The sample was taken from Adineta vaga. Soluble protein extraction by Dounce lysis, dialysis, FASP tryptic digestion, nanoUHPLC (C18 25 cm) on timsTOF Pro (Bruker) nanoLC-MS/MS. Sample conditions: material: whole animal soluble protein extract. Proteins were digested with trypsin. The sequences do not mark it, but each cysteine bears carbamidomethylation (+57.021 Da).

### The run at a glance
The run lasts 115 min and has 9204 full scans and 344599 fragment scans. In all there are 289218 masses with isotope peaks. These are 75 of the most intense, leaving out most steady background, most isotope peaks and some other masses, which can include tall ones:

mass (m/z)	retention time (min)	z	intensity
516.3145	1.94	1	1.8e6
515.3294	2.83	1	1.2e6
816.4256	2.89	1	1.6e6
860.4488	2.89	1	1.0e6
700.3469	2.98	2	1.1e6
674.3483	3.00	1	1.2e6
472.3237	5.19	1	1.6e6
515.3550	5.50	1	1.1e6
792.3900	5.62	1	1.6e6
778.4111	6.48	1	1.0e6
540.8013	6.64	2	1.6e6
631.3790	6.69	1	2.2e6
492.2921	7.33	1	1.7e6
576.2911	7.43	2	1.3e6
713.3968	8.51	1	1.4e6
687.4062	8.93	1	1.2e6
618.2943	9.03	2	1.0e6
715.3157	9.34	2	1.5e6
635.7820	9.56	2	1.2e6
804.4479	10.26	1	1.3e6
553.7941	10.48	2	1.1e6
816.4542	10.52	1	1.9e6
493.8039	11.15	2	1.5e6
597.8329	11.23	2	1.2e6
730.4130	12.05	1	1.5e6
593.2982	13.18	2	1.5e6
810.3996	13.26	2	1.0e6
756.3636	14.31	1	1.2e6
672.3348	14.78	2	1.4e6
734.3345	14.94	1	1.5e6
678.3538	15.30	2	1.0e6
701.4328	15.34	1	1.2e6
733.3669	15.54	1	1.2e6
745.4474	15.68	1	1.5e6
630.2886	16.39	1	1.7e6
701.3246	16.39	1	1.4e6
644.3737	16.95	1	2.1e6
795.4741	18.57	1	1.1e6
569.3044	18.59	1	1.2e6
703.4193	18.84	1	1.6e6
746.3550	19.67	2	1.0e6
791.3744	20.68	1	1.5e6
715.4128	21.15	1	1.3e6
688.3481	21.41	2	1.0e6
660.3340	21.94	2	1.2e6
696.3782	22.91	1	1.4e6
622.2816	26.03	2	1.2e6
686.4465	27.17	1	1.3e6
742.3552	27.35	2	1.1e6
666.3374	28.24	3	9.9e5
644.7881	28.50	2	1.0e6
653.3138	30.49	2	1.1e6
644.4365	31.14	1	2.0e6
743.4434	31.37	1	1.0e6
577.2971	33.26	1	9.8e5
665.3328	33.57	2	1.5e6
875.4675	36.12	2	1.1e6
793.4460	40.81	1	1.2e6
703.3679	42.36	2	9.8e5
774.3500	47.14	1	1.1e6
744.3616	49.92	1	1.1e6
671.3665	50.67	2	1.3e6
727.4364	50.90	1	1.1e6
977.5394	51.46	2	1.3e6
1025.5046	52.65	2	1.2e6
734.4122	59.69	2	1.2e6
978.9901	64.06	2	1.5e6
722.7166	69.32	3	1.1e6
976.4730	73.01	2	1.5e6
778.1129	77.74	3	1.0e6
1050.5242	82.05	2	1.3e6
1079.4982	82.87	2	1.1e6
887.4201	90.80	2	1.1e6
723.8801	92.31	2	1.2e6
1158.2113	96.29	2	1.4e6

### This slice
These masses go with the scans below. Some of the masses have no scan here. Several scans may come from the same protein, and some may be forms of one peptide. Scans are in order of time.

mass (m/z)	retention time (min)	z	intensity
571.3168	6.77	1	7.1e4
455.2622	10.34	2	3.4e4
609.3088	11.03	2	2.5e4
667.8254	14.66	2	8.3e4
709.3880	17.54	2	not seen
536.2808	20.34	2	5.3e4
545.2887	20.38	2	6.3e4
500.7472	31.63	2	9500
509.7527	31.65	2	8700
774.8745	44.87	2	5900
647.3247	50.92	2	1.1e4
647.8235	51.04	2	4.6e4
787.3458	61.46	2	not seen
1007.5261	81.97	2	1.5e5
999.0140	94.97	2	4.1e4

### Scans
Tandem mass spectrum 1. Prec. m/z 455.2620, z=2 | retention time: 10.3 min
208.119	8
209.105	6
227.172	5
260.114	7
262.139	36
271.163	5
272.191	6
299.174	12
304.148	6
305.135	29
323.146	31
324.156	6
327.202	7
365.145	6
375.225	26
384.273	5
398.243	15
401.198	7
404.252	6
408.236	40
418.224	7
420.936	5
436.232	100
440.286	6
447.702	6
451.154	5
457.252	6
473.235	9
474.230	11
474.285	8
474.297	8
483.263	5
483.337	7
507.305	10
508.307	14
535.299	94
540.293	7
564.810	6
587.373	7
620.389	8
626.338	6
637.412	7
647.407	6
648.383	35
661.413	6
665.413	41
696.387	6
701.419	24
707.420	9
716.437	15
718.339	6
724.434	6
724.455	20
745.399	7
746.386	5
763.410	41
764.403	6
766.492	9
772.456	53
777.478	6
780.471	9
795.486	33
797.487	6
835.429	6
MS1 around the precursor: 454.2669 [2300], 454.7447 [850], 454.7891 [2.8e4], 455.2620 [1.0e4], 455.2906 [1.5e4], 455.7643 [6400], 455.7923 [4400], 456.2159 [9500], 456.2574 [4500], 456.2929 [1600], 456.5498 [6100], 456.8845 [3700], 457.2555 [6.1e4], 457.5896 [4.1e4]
Best match: HANIVLDK
Probability correct: 99%
Protein: (S)-3-amino-2-methylpropionate transaminase (EDS130_LOCUS12519, A0A814DF24, Adineta ricciae)
Interpreted peaks: 436.232: b4; 535.299: b5; 772.456: y7; 763.410: b7; 408.236: a4; 262.139: y2; 648.383: b6; 323.146: b3; 305.135: b3-H2O; 375.225: y3; 701.419: y6; 398.243: internal ANIV; 299.174: internal ANI; 507.305: a5; 474.297: y4; 620.389: a6; 587.373: y5; 327.202: internal NIV; 418.224: b4-H2O; 745.399: b7-H2O; 209.105: b2; 440.286: internal NIVL; 746.386: b7-NH3

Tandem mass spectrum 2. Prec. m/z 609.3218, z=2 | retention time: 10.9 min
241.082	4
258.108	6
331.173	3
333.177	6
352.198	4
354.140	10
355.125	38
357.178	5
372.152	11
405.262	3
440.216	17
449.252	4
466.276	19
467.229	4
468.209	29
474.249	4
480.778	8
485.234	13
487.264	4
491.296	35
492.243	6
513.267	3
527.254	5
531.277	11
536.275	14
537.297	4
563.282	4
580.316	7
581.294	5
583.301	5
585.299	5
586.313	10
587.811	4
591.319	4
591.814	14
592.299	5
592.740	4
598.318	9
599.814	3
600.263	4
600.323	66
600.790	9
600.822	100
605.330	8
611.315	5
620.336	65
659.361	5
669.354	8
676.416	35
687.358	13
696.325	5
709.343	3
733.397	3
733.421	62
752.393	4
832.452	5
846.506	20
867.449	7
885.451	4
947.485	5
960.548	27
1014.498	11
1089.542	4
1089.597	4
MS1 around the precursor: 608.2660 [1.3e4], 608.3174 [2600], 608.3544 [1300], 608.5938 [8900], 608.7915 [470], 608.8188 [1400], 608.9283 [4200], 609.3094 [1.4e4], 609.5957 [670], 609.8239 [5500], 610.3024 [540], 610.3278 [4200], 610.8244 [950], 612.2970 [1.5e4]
Best match: QENLIESTRK
Probability correct: 90%
Protein: (S)-3-amino-2-methylpropionate transaminase (EDS130_LOCUS12519, A0A814DF24, Adineta ricciae)
Interpreted peaks: 600.822: precursor-NH3^2; 600.323: precursor-H2O^2; 620.336: y5; 733.421: y6; 355.125: b3-NH3; 491.296: y4; 468.209: b4-NH3; 960.548: y8; 846.506: y7; 536.275: b9^2; 485.234: b4; 372.152: b3; 354.140: b3-H2O; 598.318: b5; 480.778: y8^2; 580.316: b5-H2O; 258.108: b2; 581.294: b5-NH3; 357.178: internal ENL; 467.229: b4-H2O; 241.082: b2-NH3; 1089.597: y9

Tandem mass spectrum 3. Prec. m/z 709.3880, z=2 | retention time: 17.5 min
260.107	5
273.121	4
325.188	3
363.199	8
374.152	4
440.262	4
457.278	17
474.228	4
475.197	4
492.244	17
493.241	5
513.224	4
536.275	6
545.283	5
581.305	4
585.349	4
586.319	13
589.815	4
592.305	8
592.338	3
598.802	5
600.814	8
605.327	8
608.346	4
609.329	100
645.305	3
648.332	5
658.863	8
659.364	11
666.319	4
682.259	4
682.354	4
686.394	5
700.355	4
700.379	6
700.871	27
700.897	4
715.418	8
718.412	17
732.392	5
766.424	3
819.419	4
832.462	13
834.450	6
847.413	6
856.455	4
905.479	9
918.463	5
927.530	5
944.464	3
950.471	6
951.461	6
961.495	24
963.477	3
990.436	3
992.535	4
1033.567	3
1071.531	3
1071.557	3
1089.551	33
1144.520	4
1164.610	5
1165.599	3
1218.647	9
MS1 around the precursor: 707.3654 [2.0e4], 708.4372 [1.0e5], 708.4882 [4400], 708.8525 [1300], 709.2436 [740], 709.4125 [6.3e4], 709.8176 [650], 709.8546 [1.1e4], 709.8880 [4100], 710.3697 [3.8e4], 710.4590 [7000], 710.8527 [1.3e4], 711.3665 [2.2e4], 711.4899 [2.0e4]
Best match: TVKQENLIESTR
Probability correct: 99%
Protein: (S)-3-amino-2-methylpropionate transaminase (EDS130_LOCUS12519, A0A814DF24, Adineta ricciae)
Interpreted peaks: 609.329: y10^2; 1089.551: y9; 700.871: precursor-NH3^2; 961.495: y8; 718.412: y6; 457.278: b4; 492.244: y4; 832.462: y7; 586.319: b5; 659.364: y11^2 M+1; 605.327: y5; 600.814: y10-NH3^2; 363.199: y3; 658.863: y11^2; 536.275: y9-H2O^2; 700.379: precursor-H2O^2; 545.283: y9^2; 682.354: b6-H2O; 474.228: y4-H2O; 944.464: y8-NH3

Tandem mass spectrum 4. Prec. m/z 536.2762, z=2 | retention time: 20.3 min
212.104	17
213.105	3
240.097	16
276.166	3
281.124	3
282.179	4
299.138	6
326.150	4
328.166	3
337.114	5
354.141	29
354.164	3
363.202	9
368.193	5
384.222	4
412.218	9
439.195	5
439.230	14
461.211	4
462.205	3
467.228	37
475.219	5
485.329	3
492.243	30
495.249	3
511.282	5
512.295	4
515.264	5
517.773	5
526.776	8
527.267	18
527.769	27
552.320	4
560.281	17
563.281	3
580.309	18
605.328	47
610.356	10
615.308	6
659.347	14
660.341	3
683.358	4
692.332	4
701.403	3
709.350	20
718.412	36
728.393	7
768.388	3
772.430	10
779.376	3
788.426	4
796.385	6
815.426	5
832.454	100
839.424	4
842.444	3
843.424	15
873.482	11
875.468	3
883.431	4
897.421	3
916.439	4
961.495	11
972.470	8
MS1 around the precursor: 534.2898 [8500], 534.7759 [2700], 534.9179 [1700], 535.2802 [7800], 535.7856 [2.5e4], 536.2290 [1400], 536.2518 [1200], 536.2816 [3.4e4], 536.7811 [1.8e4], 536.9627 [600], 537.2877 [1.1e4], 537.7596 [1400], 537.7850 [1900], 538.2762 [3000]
Compared with scan 3, the neutral mass is about 346.22 Da lighter. Shared peaks include scan 3's y3, y4, y5, y6 and y7. Shifted by that mass: that scan's b5 to 240.097 (b2 here).
Best match: QE(-h2o)NLIESTR
Probability correct: 70%
Protein: (S)-3-amino-2-methylpropionate transaminase (EDS130_LOCUS12519, A0A814DF24, Adineta ricciae), if the peptide is right
Interpreted peaks: 832.454: y7; 605.328: y5; 467.228: b4; 718.412: y6; 492.243: y4; 354.141: b3; 527.769: precursor-NH3^2; 709.350: b6; 527.267: precursor-H2O^2; 580.309: b5; 212.104: a2; 240.097: b2; 439.230: a4; 363.202: y3; 796.385: b7; 337.114: b3-NH3; 475.219: y4-NH3; 815.426: y7-NH3; 326.150: a3; 692.332: b6-NH3; 213.105: a2 M+1; 897.421: b8; 768.388: a7; 563.281: b5-NH3; 276.166: y2

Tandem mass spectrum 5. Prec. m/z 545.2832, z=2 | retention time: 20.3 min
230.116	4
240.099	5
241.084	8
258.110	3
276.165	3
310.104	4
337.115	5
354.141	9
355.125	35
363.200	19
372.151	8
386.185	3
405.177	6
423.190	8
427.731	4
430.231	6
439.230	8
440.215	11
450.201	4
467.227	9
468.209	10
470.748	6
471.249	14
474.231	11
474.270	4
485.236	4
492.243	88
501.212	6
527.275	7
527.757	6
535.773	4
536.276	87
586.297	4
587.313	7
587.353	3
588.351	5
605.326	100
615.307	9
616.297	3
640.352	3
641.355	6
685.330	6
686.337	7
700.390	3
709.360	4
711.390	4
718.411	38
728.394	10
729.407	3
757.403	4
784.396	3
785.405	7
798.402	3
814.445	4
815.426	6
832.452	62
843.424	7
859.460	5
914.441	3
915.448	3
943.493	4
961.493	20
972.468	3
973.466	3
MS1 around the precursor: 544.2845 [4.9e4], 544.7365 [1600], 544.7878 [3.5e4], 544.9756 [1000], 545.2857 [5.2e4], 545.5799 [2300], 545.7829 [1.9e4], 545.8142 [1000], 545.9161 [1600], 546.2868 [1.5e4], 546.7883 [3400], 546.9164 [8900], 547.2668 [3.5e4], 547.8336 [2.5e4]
Against scan 2, the neutral mass is about 128.08 Da lighter. Shared peaks include scan 2's b2, b3 and b4. Moved by the same mass: that scan's y8 to 832.452 (y7 here).
Best match: QENLIESTR
Probability correct: 99%
Protein: (S)-3-amino-2-methylpropionate transaminase (EDS130_LOCUS12519, A0A814DF24, Adineta ricciae)
Interpreted peaks: 605.326: y5; 492.243: y4; 536.276: precursor-H2O^2; 832.452: y7; 718.411: y6; 355.125: b3-NH3; 961.493: y8; 363.200: y3; 474.231: y4-H2O; 468.209: b4-NH3; 467.227: b4-H2O; 354.141: b3-H2O; 372.151: b3; 241.084: b2-NH3; 587.313: y5-H2O; 815.426: y7-NH3; 240.099: b2-H2O; 230.116: a2; 943.493: y8-H2O; 709.360: b6-H2O; 814.445: y7-H2O; 485.236: b4; 276.165: y2; 915.448: b8; 258.110: b2

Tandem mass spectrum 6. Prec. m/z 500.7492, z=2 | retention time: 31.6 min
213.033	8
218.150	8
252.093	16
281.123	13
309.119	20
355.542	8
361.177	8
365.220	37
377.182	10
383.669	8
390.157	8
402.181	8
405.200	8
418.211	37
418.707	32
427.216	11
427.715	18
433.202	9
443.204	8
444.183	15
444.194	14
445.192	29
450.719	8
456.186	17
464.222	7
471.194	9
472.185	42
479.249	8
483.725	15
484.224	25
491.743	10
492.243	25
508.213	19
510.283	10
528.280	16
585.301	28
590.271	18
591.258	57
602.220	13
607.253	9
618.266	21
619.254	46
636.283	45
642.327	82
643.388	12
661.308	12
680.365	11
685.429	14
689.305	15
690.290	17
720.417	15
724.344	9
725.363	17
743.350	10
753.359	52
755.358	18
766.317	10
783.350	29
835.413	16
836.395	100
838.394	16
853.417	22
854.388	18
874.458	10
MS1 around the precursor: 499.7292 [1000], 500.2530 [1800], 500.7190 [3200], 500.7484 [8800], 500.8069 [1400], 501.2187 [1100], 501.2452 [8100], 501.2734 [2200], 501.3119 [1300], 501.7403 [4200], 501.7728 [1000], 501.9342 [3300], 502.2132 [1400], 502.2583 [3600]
Best match: FQT(-h2o)GGYFAK
Probability correct: 90%
Protein: (S)-3-amino-2-methylpropionate transaminase (EDS130_LOCUS12519, A0A814DF24, Adineta ricciae)
Interpreted peaks: 836.395: y8-NH3; 642.327: y6; 619.254: b6-NH3; 636.283: b6; 365.220: y3; 418.211: y8-H2O^2; 418.707: y8-NH3^2; 783.350: b7; 585.301: y5; 492.243: precursor-NH3^2; 853.417: y8; 618.266: b6-H2O; 854.388: b8; 755.358: a7; 725.363: y7; 456.186: b5-NH3; 835.413: y8-H2O; 528.280: y4; 427.216: y8^2; 766.317: b7-NH3; 491.743: precursor-H2O^2; 218.150: y2

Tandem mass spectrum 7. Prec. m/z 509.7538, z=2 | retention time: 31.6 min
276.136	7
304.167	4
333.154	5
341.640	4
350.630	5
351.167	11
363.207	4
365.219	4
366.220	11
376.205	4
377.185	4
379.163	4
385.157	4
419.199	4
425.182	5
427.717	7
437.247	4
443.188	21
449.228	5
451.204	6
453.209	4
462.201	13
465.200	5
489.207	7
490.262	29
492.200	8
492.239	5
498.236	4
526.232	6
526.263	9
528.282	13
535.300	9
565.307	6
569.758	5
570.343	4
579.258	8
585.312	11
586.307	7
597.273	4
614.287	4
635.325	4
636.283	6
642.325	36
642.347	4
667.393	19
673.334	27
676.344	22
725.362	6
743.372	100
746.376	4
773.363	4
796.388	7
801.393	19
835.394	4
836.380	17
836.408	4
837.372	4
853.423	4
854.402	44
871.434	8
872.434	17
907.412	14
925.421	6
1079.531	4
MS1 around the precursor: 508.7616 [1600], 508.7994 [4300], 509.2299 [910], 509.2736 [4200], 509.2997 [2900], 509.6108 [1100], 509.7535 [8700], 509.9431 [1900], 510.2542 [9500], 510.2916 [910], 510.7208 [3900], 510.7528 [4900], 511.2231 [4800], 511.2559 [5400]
Against scan 6, this peptide measures about 18.01 Da heavier. Shared peaks include scan 6's y3, y4, y5 and y6. Moved by the same mass: that scan's y7 to 743.372, y8 to 871.434.
Best match: FQTGGYFAK
Probability correct: 99%
Protein: (S)-3-amino-2-methylpropionate transaminase (EDS130_LOCUS12519, A0A814DF24, Adineta ricciae)
Interpreted peaks: 743.372: y7; 854.402: y8-NH3; 642.325: y6; 528.282: y4; 585.312: y5; 871.434: y8; 276.136: b2; 636.283: b6-H2O; 725.362: y7-H2O; 425.182: internal GGYF; 379.163: internal TGGY; 853.423: y8-H2O; 377.185: b3; 365.219: y3

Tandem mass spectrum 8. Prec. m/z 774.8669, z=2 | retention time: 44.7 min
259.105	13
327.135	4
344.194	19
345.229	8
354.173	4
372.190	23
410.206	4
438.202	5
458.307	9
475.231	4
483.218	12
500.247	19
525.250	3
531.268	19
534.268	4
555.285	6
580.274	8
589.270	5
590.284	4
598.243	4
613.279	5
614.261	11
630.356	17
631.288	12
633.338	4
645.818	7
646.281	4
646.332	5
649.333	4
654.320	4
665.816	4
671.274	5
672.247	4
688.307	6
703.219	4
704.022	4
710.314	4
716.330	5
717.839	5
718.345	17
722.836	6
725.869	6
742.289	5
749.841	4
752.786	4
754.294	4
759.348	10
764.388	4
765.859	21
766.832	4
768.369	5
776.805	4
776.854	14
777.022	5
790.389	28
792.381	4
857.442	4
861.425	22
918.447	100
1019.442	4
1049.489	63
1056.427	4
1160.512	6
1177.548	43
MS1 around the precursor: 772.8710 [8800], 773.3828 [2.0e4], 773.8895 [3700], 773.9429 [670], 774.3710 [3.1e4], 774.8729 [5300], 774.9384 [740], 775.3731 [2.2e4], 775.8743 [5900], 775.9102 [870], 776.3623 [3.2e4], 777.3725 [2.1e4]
Best match: NAGIQM(ox)GACGDIAVR
Probability correct: 99%
Protein: (S)-3-amino-2-methylpropionate transaminase (EDS130_LOCUS12519, A0A814DF24, Adineta ricciae)
Interpreted peaks: 918.447: y9; 790.389: y7; 861.425: y8; 765.859: precursor-H2O^2; 630.356: y6; 631.288: b6; 614.261: b6-NH3; 759.348: b8; 458.307: y4; 345.229: y3; 688.307: b7; 717.839: y14^2; 613.279: b6-H2O; 671.274: b7-NH3

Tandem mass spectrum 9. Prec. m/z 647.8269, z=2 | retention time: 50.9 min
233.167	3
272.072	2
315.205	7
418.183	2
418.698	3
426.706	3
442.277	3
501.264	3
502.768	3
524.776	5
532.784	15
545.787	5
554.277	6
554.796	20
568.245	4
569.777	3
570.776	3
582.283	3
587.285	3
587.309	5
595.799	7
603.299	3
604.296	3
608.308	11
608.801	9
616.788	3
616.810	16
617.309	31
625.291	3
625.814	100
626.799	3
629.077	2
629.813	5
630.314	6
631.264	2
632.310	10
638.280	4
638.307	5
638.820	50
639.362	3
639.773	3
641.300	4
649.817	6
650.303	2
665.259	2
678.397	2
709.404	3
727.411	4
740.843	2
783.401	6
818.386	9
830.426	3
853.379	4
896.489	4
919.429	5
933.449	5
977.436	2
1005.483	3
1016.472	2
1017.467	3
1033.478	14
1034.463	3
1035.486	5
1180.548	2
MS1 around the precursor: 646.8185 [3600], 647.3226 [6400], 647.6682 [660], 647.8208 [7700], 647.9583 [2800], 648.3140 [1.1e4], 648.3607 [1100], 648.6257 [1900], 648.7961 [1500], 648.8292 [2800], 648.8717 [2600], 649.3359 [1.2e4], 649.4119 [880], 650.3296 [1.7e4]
Best match: IFNTWMGEPAK at M+1
Probability correct: 90%
Protein: (S)-3-amino-2-methylpropionate transaminase (EDS130_LOCUS12519, A0A814DF24, Adineta ricciae)
Interpreted peaks: 1033.478: y9; 632.310: y6; 818.386: y7; 315.205: y3; 638.307: precursor-H2O^2; 919.429: y8; 501.264: y5; 233.167: a2; 1180.548: y10

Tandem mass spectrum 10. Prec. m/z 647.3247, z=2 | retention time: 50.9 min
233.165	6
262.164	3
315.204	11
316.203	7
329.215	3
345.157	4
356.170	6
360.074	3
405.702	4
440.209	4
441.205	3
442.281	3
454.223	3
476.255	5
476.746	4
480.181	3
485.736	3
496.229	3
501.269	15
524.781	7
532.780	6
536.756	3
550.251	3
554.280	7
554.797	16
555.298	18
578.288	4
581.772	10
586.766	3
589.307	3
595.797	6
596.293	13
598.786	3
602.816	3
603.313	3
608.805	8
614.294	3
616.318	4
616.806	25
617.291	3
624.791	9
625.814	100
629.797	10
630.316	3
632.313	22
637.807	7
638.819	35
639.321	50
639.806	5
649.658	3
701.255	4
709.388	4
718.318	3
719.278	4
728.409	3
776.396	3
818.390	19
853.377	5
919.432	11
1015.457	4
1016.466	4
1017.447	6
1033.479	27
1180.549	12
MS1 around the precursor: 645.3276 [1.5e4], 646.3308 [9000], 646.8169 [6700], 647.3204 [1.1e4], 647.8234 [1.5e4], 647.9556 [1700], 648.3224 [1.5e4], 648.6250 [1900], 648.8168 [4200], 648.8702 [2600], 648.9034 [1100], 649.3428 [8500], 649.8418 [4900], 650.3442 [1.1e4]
Best match: IFNTWMGEPAK
Probability correct: 99%
Protein: (S)-3-amino-2-methylpropionate transaminase (EDS130_LOCUS12519, A0A814DF24, Adineta ricciae)
Interpreted peaks: 1033.479: y9; 632.313: y6; 818.390: y7; 501.269: y5; 1180.549: y10; 315.204: y3; 919.432: y8; 581.772: y10-H2O^2; 233.165: a2; 476.255: b4; 1016.466: y9-NH3; 614.294: y6-H2O

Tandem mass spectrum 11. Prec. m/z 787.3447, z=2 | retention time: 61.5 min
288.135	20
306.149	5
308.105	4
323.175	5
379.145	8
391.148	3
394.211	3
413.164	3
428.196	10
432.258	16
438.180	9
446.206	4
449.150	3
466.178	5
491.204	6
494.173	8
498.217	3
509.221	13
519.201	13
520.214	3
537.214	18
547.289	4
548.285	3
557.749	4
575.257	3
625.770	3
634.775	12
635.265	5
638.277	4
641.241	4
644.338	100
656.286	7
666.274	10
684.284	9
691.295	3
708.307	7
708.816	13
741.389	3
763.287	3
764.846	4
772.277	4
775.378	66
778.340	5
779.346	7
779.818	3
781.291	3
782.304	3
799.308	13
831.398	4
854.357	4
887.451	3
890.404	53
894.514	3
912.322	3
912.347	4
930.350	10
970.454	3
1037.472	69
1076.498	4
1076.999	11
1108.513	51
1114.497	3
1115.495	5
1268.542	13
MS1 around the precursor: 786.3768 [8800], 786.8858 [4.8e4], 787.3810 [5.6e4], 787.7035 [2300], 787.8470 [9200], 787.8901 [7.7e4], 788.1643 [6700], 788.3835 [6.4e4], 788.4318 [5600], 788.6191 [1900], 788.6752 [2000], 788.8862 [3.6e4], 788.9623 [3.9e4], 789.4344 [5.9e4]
Best match: GTFCAFDMTN(-nh3)ASIR
Probability correct: 70%
Protein: (S)-3-amino-2-methylpropionate transaminase (EDS130_LOCUS12519, A0A814DF24, Adineta ricciae), if the peptide is right
Interpreted peaks: 644.338: y6; 1037.472: y9; 775.378: y7; 890.404: y8; 1108.513: y10; 288.135: b3-H2O; 537.214: b5; 519.201: b5-H2O; 799.308: b7; 509.221: a5; 1268.542: y11; 634.775: y11^2; 930.350: b8; 666.274: b6-H2O; 684.284: b6; 438.180: a4; 494.173: internal CAFD; 379.145: internal FCA; 656.286: a6; 708.307: y12^2; 466.178: b4; 778.340: precursor-H2O^2; 306.149: b3; 308.105: internal FC; 912.347: b8-H2O; 781.291: b7-H2O; 625.770: y11-H2O^2

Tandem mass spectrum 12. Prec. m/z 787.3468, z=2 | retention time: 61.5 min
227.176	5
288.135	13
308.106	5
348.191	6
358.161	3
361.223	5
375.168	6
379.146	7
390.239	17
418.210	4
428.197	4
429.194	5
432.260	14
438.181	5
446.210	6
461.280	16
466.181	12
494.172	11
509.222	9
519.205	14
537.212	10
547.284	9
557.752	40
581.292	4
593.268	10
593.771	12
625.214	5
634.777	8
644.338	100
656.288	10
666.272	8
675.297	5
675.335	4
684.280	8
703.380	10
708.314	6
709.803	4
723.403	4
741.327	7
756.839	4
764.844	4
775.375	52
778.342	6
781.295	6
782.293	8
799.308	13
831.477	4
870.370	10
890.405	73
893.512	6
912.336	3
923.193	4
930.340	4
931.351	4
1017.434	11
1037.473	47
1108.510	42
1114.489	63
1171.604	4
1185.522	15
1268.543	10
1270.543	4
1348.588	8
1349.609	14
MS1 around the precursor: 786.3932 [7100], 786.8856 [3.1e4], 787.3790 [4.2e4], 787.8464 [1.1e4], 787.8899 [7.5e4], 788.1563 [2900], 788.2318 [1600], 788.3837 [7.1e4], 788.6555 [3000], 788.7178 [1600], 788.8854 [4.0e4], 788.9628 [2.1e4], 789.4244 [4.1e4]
Best match: GTFCAFDMTN(-nh3)ASIR
Probability correct: 70%
Protein: (S)-3-amino-2-methylpropionate transaminase (EDS130_LOCUS12519, A0A814DF24, Adineta ricciae), if the peptide is right
Interpreted peaks: 644.338: y6; 890.405: y8; 775.375: y7; 1037.473: y9; 1108.510: y10; 519.205: b5-H2O; 799.308: b7; 288.135: b3-H2O; 466.181: b4; 494.172: internal CAFD; 1268.543: y11; 537.212: b5; 656.288: a6; 509.222: a5; 666.272: b6-H2O; 684.280: b6; 634.777: y11^2; 379.146: internal FCA; 781.295: b7-H2O; 708.314: y12^2; 778.342: precursor-H2O^2; 438.181: a4; 308.106: internal FC; 931.351: b8 M+1; 930.340: b8; 912.336: b8-H2O

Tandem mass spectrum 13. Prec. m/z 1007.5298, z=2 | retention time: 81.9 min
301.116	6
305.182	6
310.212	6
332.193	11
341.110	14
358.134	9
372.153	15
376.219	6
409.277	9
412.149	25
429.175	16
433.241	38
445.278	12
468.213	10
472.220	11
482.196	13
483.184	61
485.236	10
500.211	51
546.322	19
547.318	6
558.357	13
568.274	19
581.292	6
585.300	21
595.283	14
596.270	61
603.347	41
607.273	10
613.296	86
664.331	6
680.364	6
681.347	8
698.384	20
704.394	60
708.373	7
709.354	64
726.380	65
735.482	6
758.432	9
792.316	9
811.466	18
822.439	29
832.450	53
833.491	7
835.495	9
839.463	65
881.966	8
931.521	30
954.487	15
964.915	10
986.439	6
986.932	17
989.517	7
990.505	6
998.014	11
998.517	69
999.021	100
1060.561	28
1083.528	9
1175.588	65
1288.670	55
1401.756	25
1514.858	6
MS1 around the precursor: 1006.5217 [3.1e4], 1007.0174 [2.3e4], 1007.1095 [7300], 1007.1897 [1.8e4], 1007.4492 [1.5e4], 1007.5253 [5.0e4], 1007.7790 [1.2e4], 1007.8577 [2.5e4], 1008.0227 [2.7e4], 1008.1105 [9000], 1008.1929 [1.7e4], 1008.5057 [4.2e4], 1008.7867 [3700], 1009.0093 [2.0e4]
Best match: QNDAALLIDEVQTGLGATGK
Probability correct: 99%
Protein: (S)-3-amino-2-methylpropionate transaminase (EDS130_LOCUS12519, A0A814DF24, Adineta ricciae) (or a close relative)
Interpreted peaks: 999.021: precursor-NH3^2; 613.296: b6; 998.517: precursor-H2O^2; 726.380: b7; 839.463: b8; 1175.588: y12; 709.354: b7-NH3; 483.184: b5-NH3; 596.270: b6-NH3; 704.394: y8; 1288.670: y13; 832.450: y9; 500.211: b5; 603.347: y7; 433.241: y5; 931.521: y10; 822.439: b8-NH3; 1060.561: y11; 1401.756: y14; 412.149: b4-NH3; 585.300: a6; 698.384: a7; 546.322: y6; 811.466: a8; 429.175: b4; 372.153: internal NDAA; 954.487: b9; 341.110: b3-NH3; 595.283: b6-H2O; 482.196: b5-H2O; 1083.528: b10; 358.134: b3; 708.373: b7-H2O; 376.219: y4; 305.182: y3; 1514.858: y15; 301.116: internal NDA

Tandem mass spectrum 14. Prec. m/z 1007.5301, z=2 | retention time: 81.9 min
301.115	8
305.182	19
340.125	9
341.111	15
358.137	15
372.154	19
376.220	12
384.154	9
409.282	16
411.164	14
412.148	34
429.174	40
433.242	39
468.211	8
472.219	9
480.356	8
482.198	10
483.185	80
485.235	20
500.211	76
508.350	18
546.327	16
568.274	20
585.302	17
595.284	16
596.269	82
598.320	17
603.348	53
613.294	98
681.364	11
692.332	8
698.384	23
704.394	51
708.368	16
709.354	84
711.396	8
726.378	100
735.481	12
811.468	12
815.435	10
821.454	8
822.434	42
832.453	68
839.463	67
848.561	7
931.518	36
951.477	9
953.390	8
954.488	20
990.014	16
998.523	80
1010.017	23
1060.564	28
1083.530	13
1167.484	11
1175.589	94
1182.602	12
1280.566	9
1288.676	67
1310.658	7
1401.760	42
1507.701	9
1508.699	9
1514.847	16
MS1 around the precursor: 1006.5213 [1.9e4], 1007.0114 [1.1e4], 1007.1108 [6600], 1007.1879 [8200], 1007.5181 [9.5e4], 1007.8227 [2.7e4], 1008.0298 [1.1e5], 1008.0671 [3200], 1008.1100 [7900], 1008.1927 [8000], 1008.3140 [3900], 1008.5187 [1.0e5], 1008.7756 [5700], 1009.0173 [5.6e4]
The same precursor as scan 13 and at about the same time. The peaks in common include that scan's y8, y9, y10, y11, y12, y13, y14 and y15.
Best match: QNDAALLIDEVQTGLGATGK
Probability correct: 99%
Protein: (S)-3-amino-2-methylpropionate transaminase (EDS130_LOCUS12519, A0A814DF24, Adineta ricciae) (or a close relative)
Interpreted peaks: 726.378: b7; 613.294: b6; 1175.589: y12; 709.354: b7-NH3; 596.269: b6-NH3; 483.185: b5-NH3; 998.523: precursor-H2O^2; 500.211: b5; 832.453: y9; 1288.676: y13; 839.463: b8; 603.348: y7; 704.394: y8; 822.434: b8-NH3; 1401.760: y14; 429.174: b4; 433.242: y5; 931.518: y10; 412.148: b4-NH3; 1060.564: y11; 698.384: a7; 954.488: b9; 372.154: internal NDAA; 305.182: y3; 585.302: a6; 595.284: b6-H2O; 1514.847: y15; 708.368: b7-H2O; 546.327: y6; 358.137: b3; 341.111: b3-NH3; 411.164: b4-H2O; 1083.530: b10; 1182.602: b11; 811.468: a8; 376.220: y4; 482.198: b5-H2O; 815.435: y9-NH3; 340.125: b3-H2O; 472.219: a5; 821.454: b8-H2O; 301.115: internal NDA; 1310.658: b12
Probably co-isolated: LPVVVGGLLDVDCSEDSIK (2+), giving 409.282: b4; 508.350: b5; 735.481: b8; 848.561: b9; 953.390: y8; 1167.484: y10; 1280.566: y11; 1507.701: y14

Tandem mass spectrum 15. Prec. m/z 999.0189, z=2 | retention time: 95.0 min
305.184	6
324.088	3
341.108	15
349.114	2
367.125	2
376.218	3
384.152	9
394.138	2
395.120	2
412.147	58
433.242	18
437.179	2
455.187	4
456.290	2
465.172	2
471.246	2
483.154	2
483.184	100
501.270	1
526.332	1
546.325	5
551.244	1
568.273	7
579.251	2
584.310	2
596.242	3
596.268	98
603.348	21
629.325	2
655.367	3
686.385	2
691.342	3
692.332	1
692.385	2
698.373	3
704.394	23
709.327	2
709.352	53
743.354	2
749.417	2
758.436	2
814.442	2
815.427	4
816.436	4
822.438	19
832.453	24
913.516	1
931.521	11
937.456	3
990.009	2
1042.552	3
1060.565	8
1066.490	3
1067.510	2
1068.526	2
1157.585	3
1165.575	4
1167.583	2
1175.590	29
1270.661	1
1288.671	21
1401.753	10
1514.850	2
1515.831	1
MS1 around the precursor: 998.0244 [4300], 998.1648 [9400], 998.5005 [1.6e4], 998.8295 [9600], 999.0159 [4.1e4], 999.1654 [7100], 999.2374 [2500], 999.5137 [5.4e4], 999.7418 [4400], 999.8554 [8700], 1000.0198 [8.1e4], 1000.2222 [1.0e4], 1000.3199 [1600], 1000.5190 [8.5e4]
Against scan 13, the neutral mass is about 17.02 Da lighter. Recurring here: scan 13's y8, y9, y10, y11, y12, y13, y14 and y15. Shifted by that mass: that scan's b3 to 341.108, b4 to 412.147, b5 to 483.184, b6 to 596.268, b7 to 709.352.
Best match: (pyro)-QNDAALLIDEVQTGLGATGK
Probability correct: 99%
Protein: (S)-3-amino-2-methylpropionate transaminase (EDS130_LOCUS12519, A0A814DF24, Adineta ricciae) (or a close relative)
Interpreted peaks: 483.184: b5; 596.268: b6; 412.147: b4; 709.352: b7; 1175.590: y12; 832.453: y9; 704.394: y8; 1288.671: y13; 603.348: y7; 822.438: b8; 433.242: y5; 341.108: b3; 931.521: y10; 1401.753: y14; 384.152: a4; 1060.565: y11; 568.273: a6; 305.184: y3; 546.325: y6; 455.187: a5; 1165.575: b11; 815.427: y9-NH3; 1042.552: y11-H2O; 376.218: y4; 691.342: b7-H2O; 937.456: b9; 1157.585: y12-H2O; 471.246: internal LIDE; 814.442: y9-H2O; 692.385: y14-H2O^2; 686.385: y8-H2O; 1514.850: y15; 465.172: b5-H2O; 394.138: b4-H2O; 395.120: b4-NH3; 749.417: y15-NH3^2; 990.009: precursor-H2O^2; 692.332: b7-NH3; 913.516: y10-H2O; 1270.661: y13-H2O

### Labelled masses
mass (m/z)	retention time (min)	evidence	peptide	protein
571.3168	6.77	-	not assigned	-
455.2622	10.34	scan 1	HANIVLDK	(S)-3-amino-2-methylpropionate transaminase (A0A814DF24)
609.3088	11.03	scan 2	QENLIESTRK	(S)-3-amino-2-methylpropionate transaminase (A0A814DF24)
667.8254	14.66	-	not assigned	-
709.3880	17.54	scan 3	TVKQENLIESTR	(S)-3-amino-2-methylpropionate transaminase (A0A814DF24)
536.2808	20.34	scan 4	QE(-h2o)NLIESTR (uncertain)	(S)-3-amino-2-methylpropionate transaminase (A0A814DF24), if the peptide is right
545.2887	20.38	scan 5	QENLIESTR	(S)-3-amino-2-methylpropionate transaminase (A0A814DF24)
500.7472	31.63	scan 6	FQT(-h2o)GGYFAK	(S)-3-amino-2-methylpropionate transaminase (A0A814DF24)
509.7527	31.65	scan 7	FQTGGYFAK	(S)-3-amino-2-methylpropionate transaminase (A0A814DF24)
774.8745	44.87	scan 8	NAGIQM(ox)GACGDIAVR	(S)-3-amino-2-methylpropionate transaminase (A0A814DF24)
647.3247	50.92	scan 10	IFNTWMGEPAK	(S)-3-amino-2-methylpropionate transaminase (A0A814DF24)
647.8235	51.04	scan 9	IFNTWMGEPAK at M+1	(S)-3-amino-2-methylpropionate transaminase (A0A814DF24)
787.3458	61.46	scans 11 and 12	GTFCAFDMTN(-nh3)ASIR (uncertain)	(S)-3-amino-2-methylpropionate transaminase (A0A814DF24), if the peptide is right
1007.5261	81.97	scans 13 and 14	QNDAALLIDEVQTGLGATGK	(S)-3-amino-2-methylpropionate transaminase (A0A814DF24) (or a close relative)
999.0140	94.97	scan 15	(pyro)-QNDAALLIDEVQTGLGATGK	(S)-3-amino-2-methylpropionate transaminase (A0A814DF24) (or a close relative)

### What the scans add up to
- Scans 1, 2, 3, 5, 6, 7, 8, 9, 10, 13, 14 and 15: 8 peptides of (S)-3-amino-2-methylpropionate transaminase (EDS130_LOCUS12519, A0A814DF24, Adineta ricciae). These scans cover residues 306-325, 347-355, 366-376, 386-398, 447-461 and 472-479 of its 487 residues. 1 of the peptides could also come from a close relative. Scans 4, 11 and 12 may belong here too.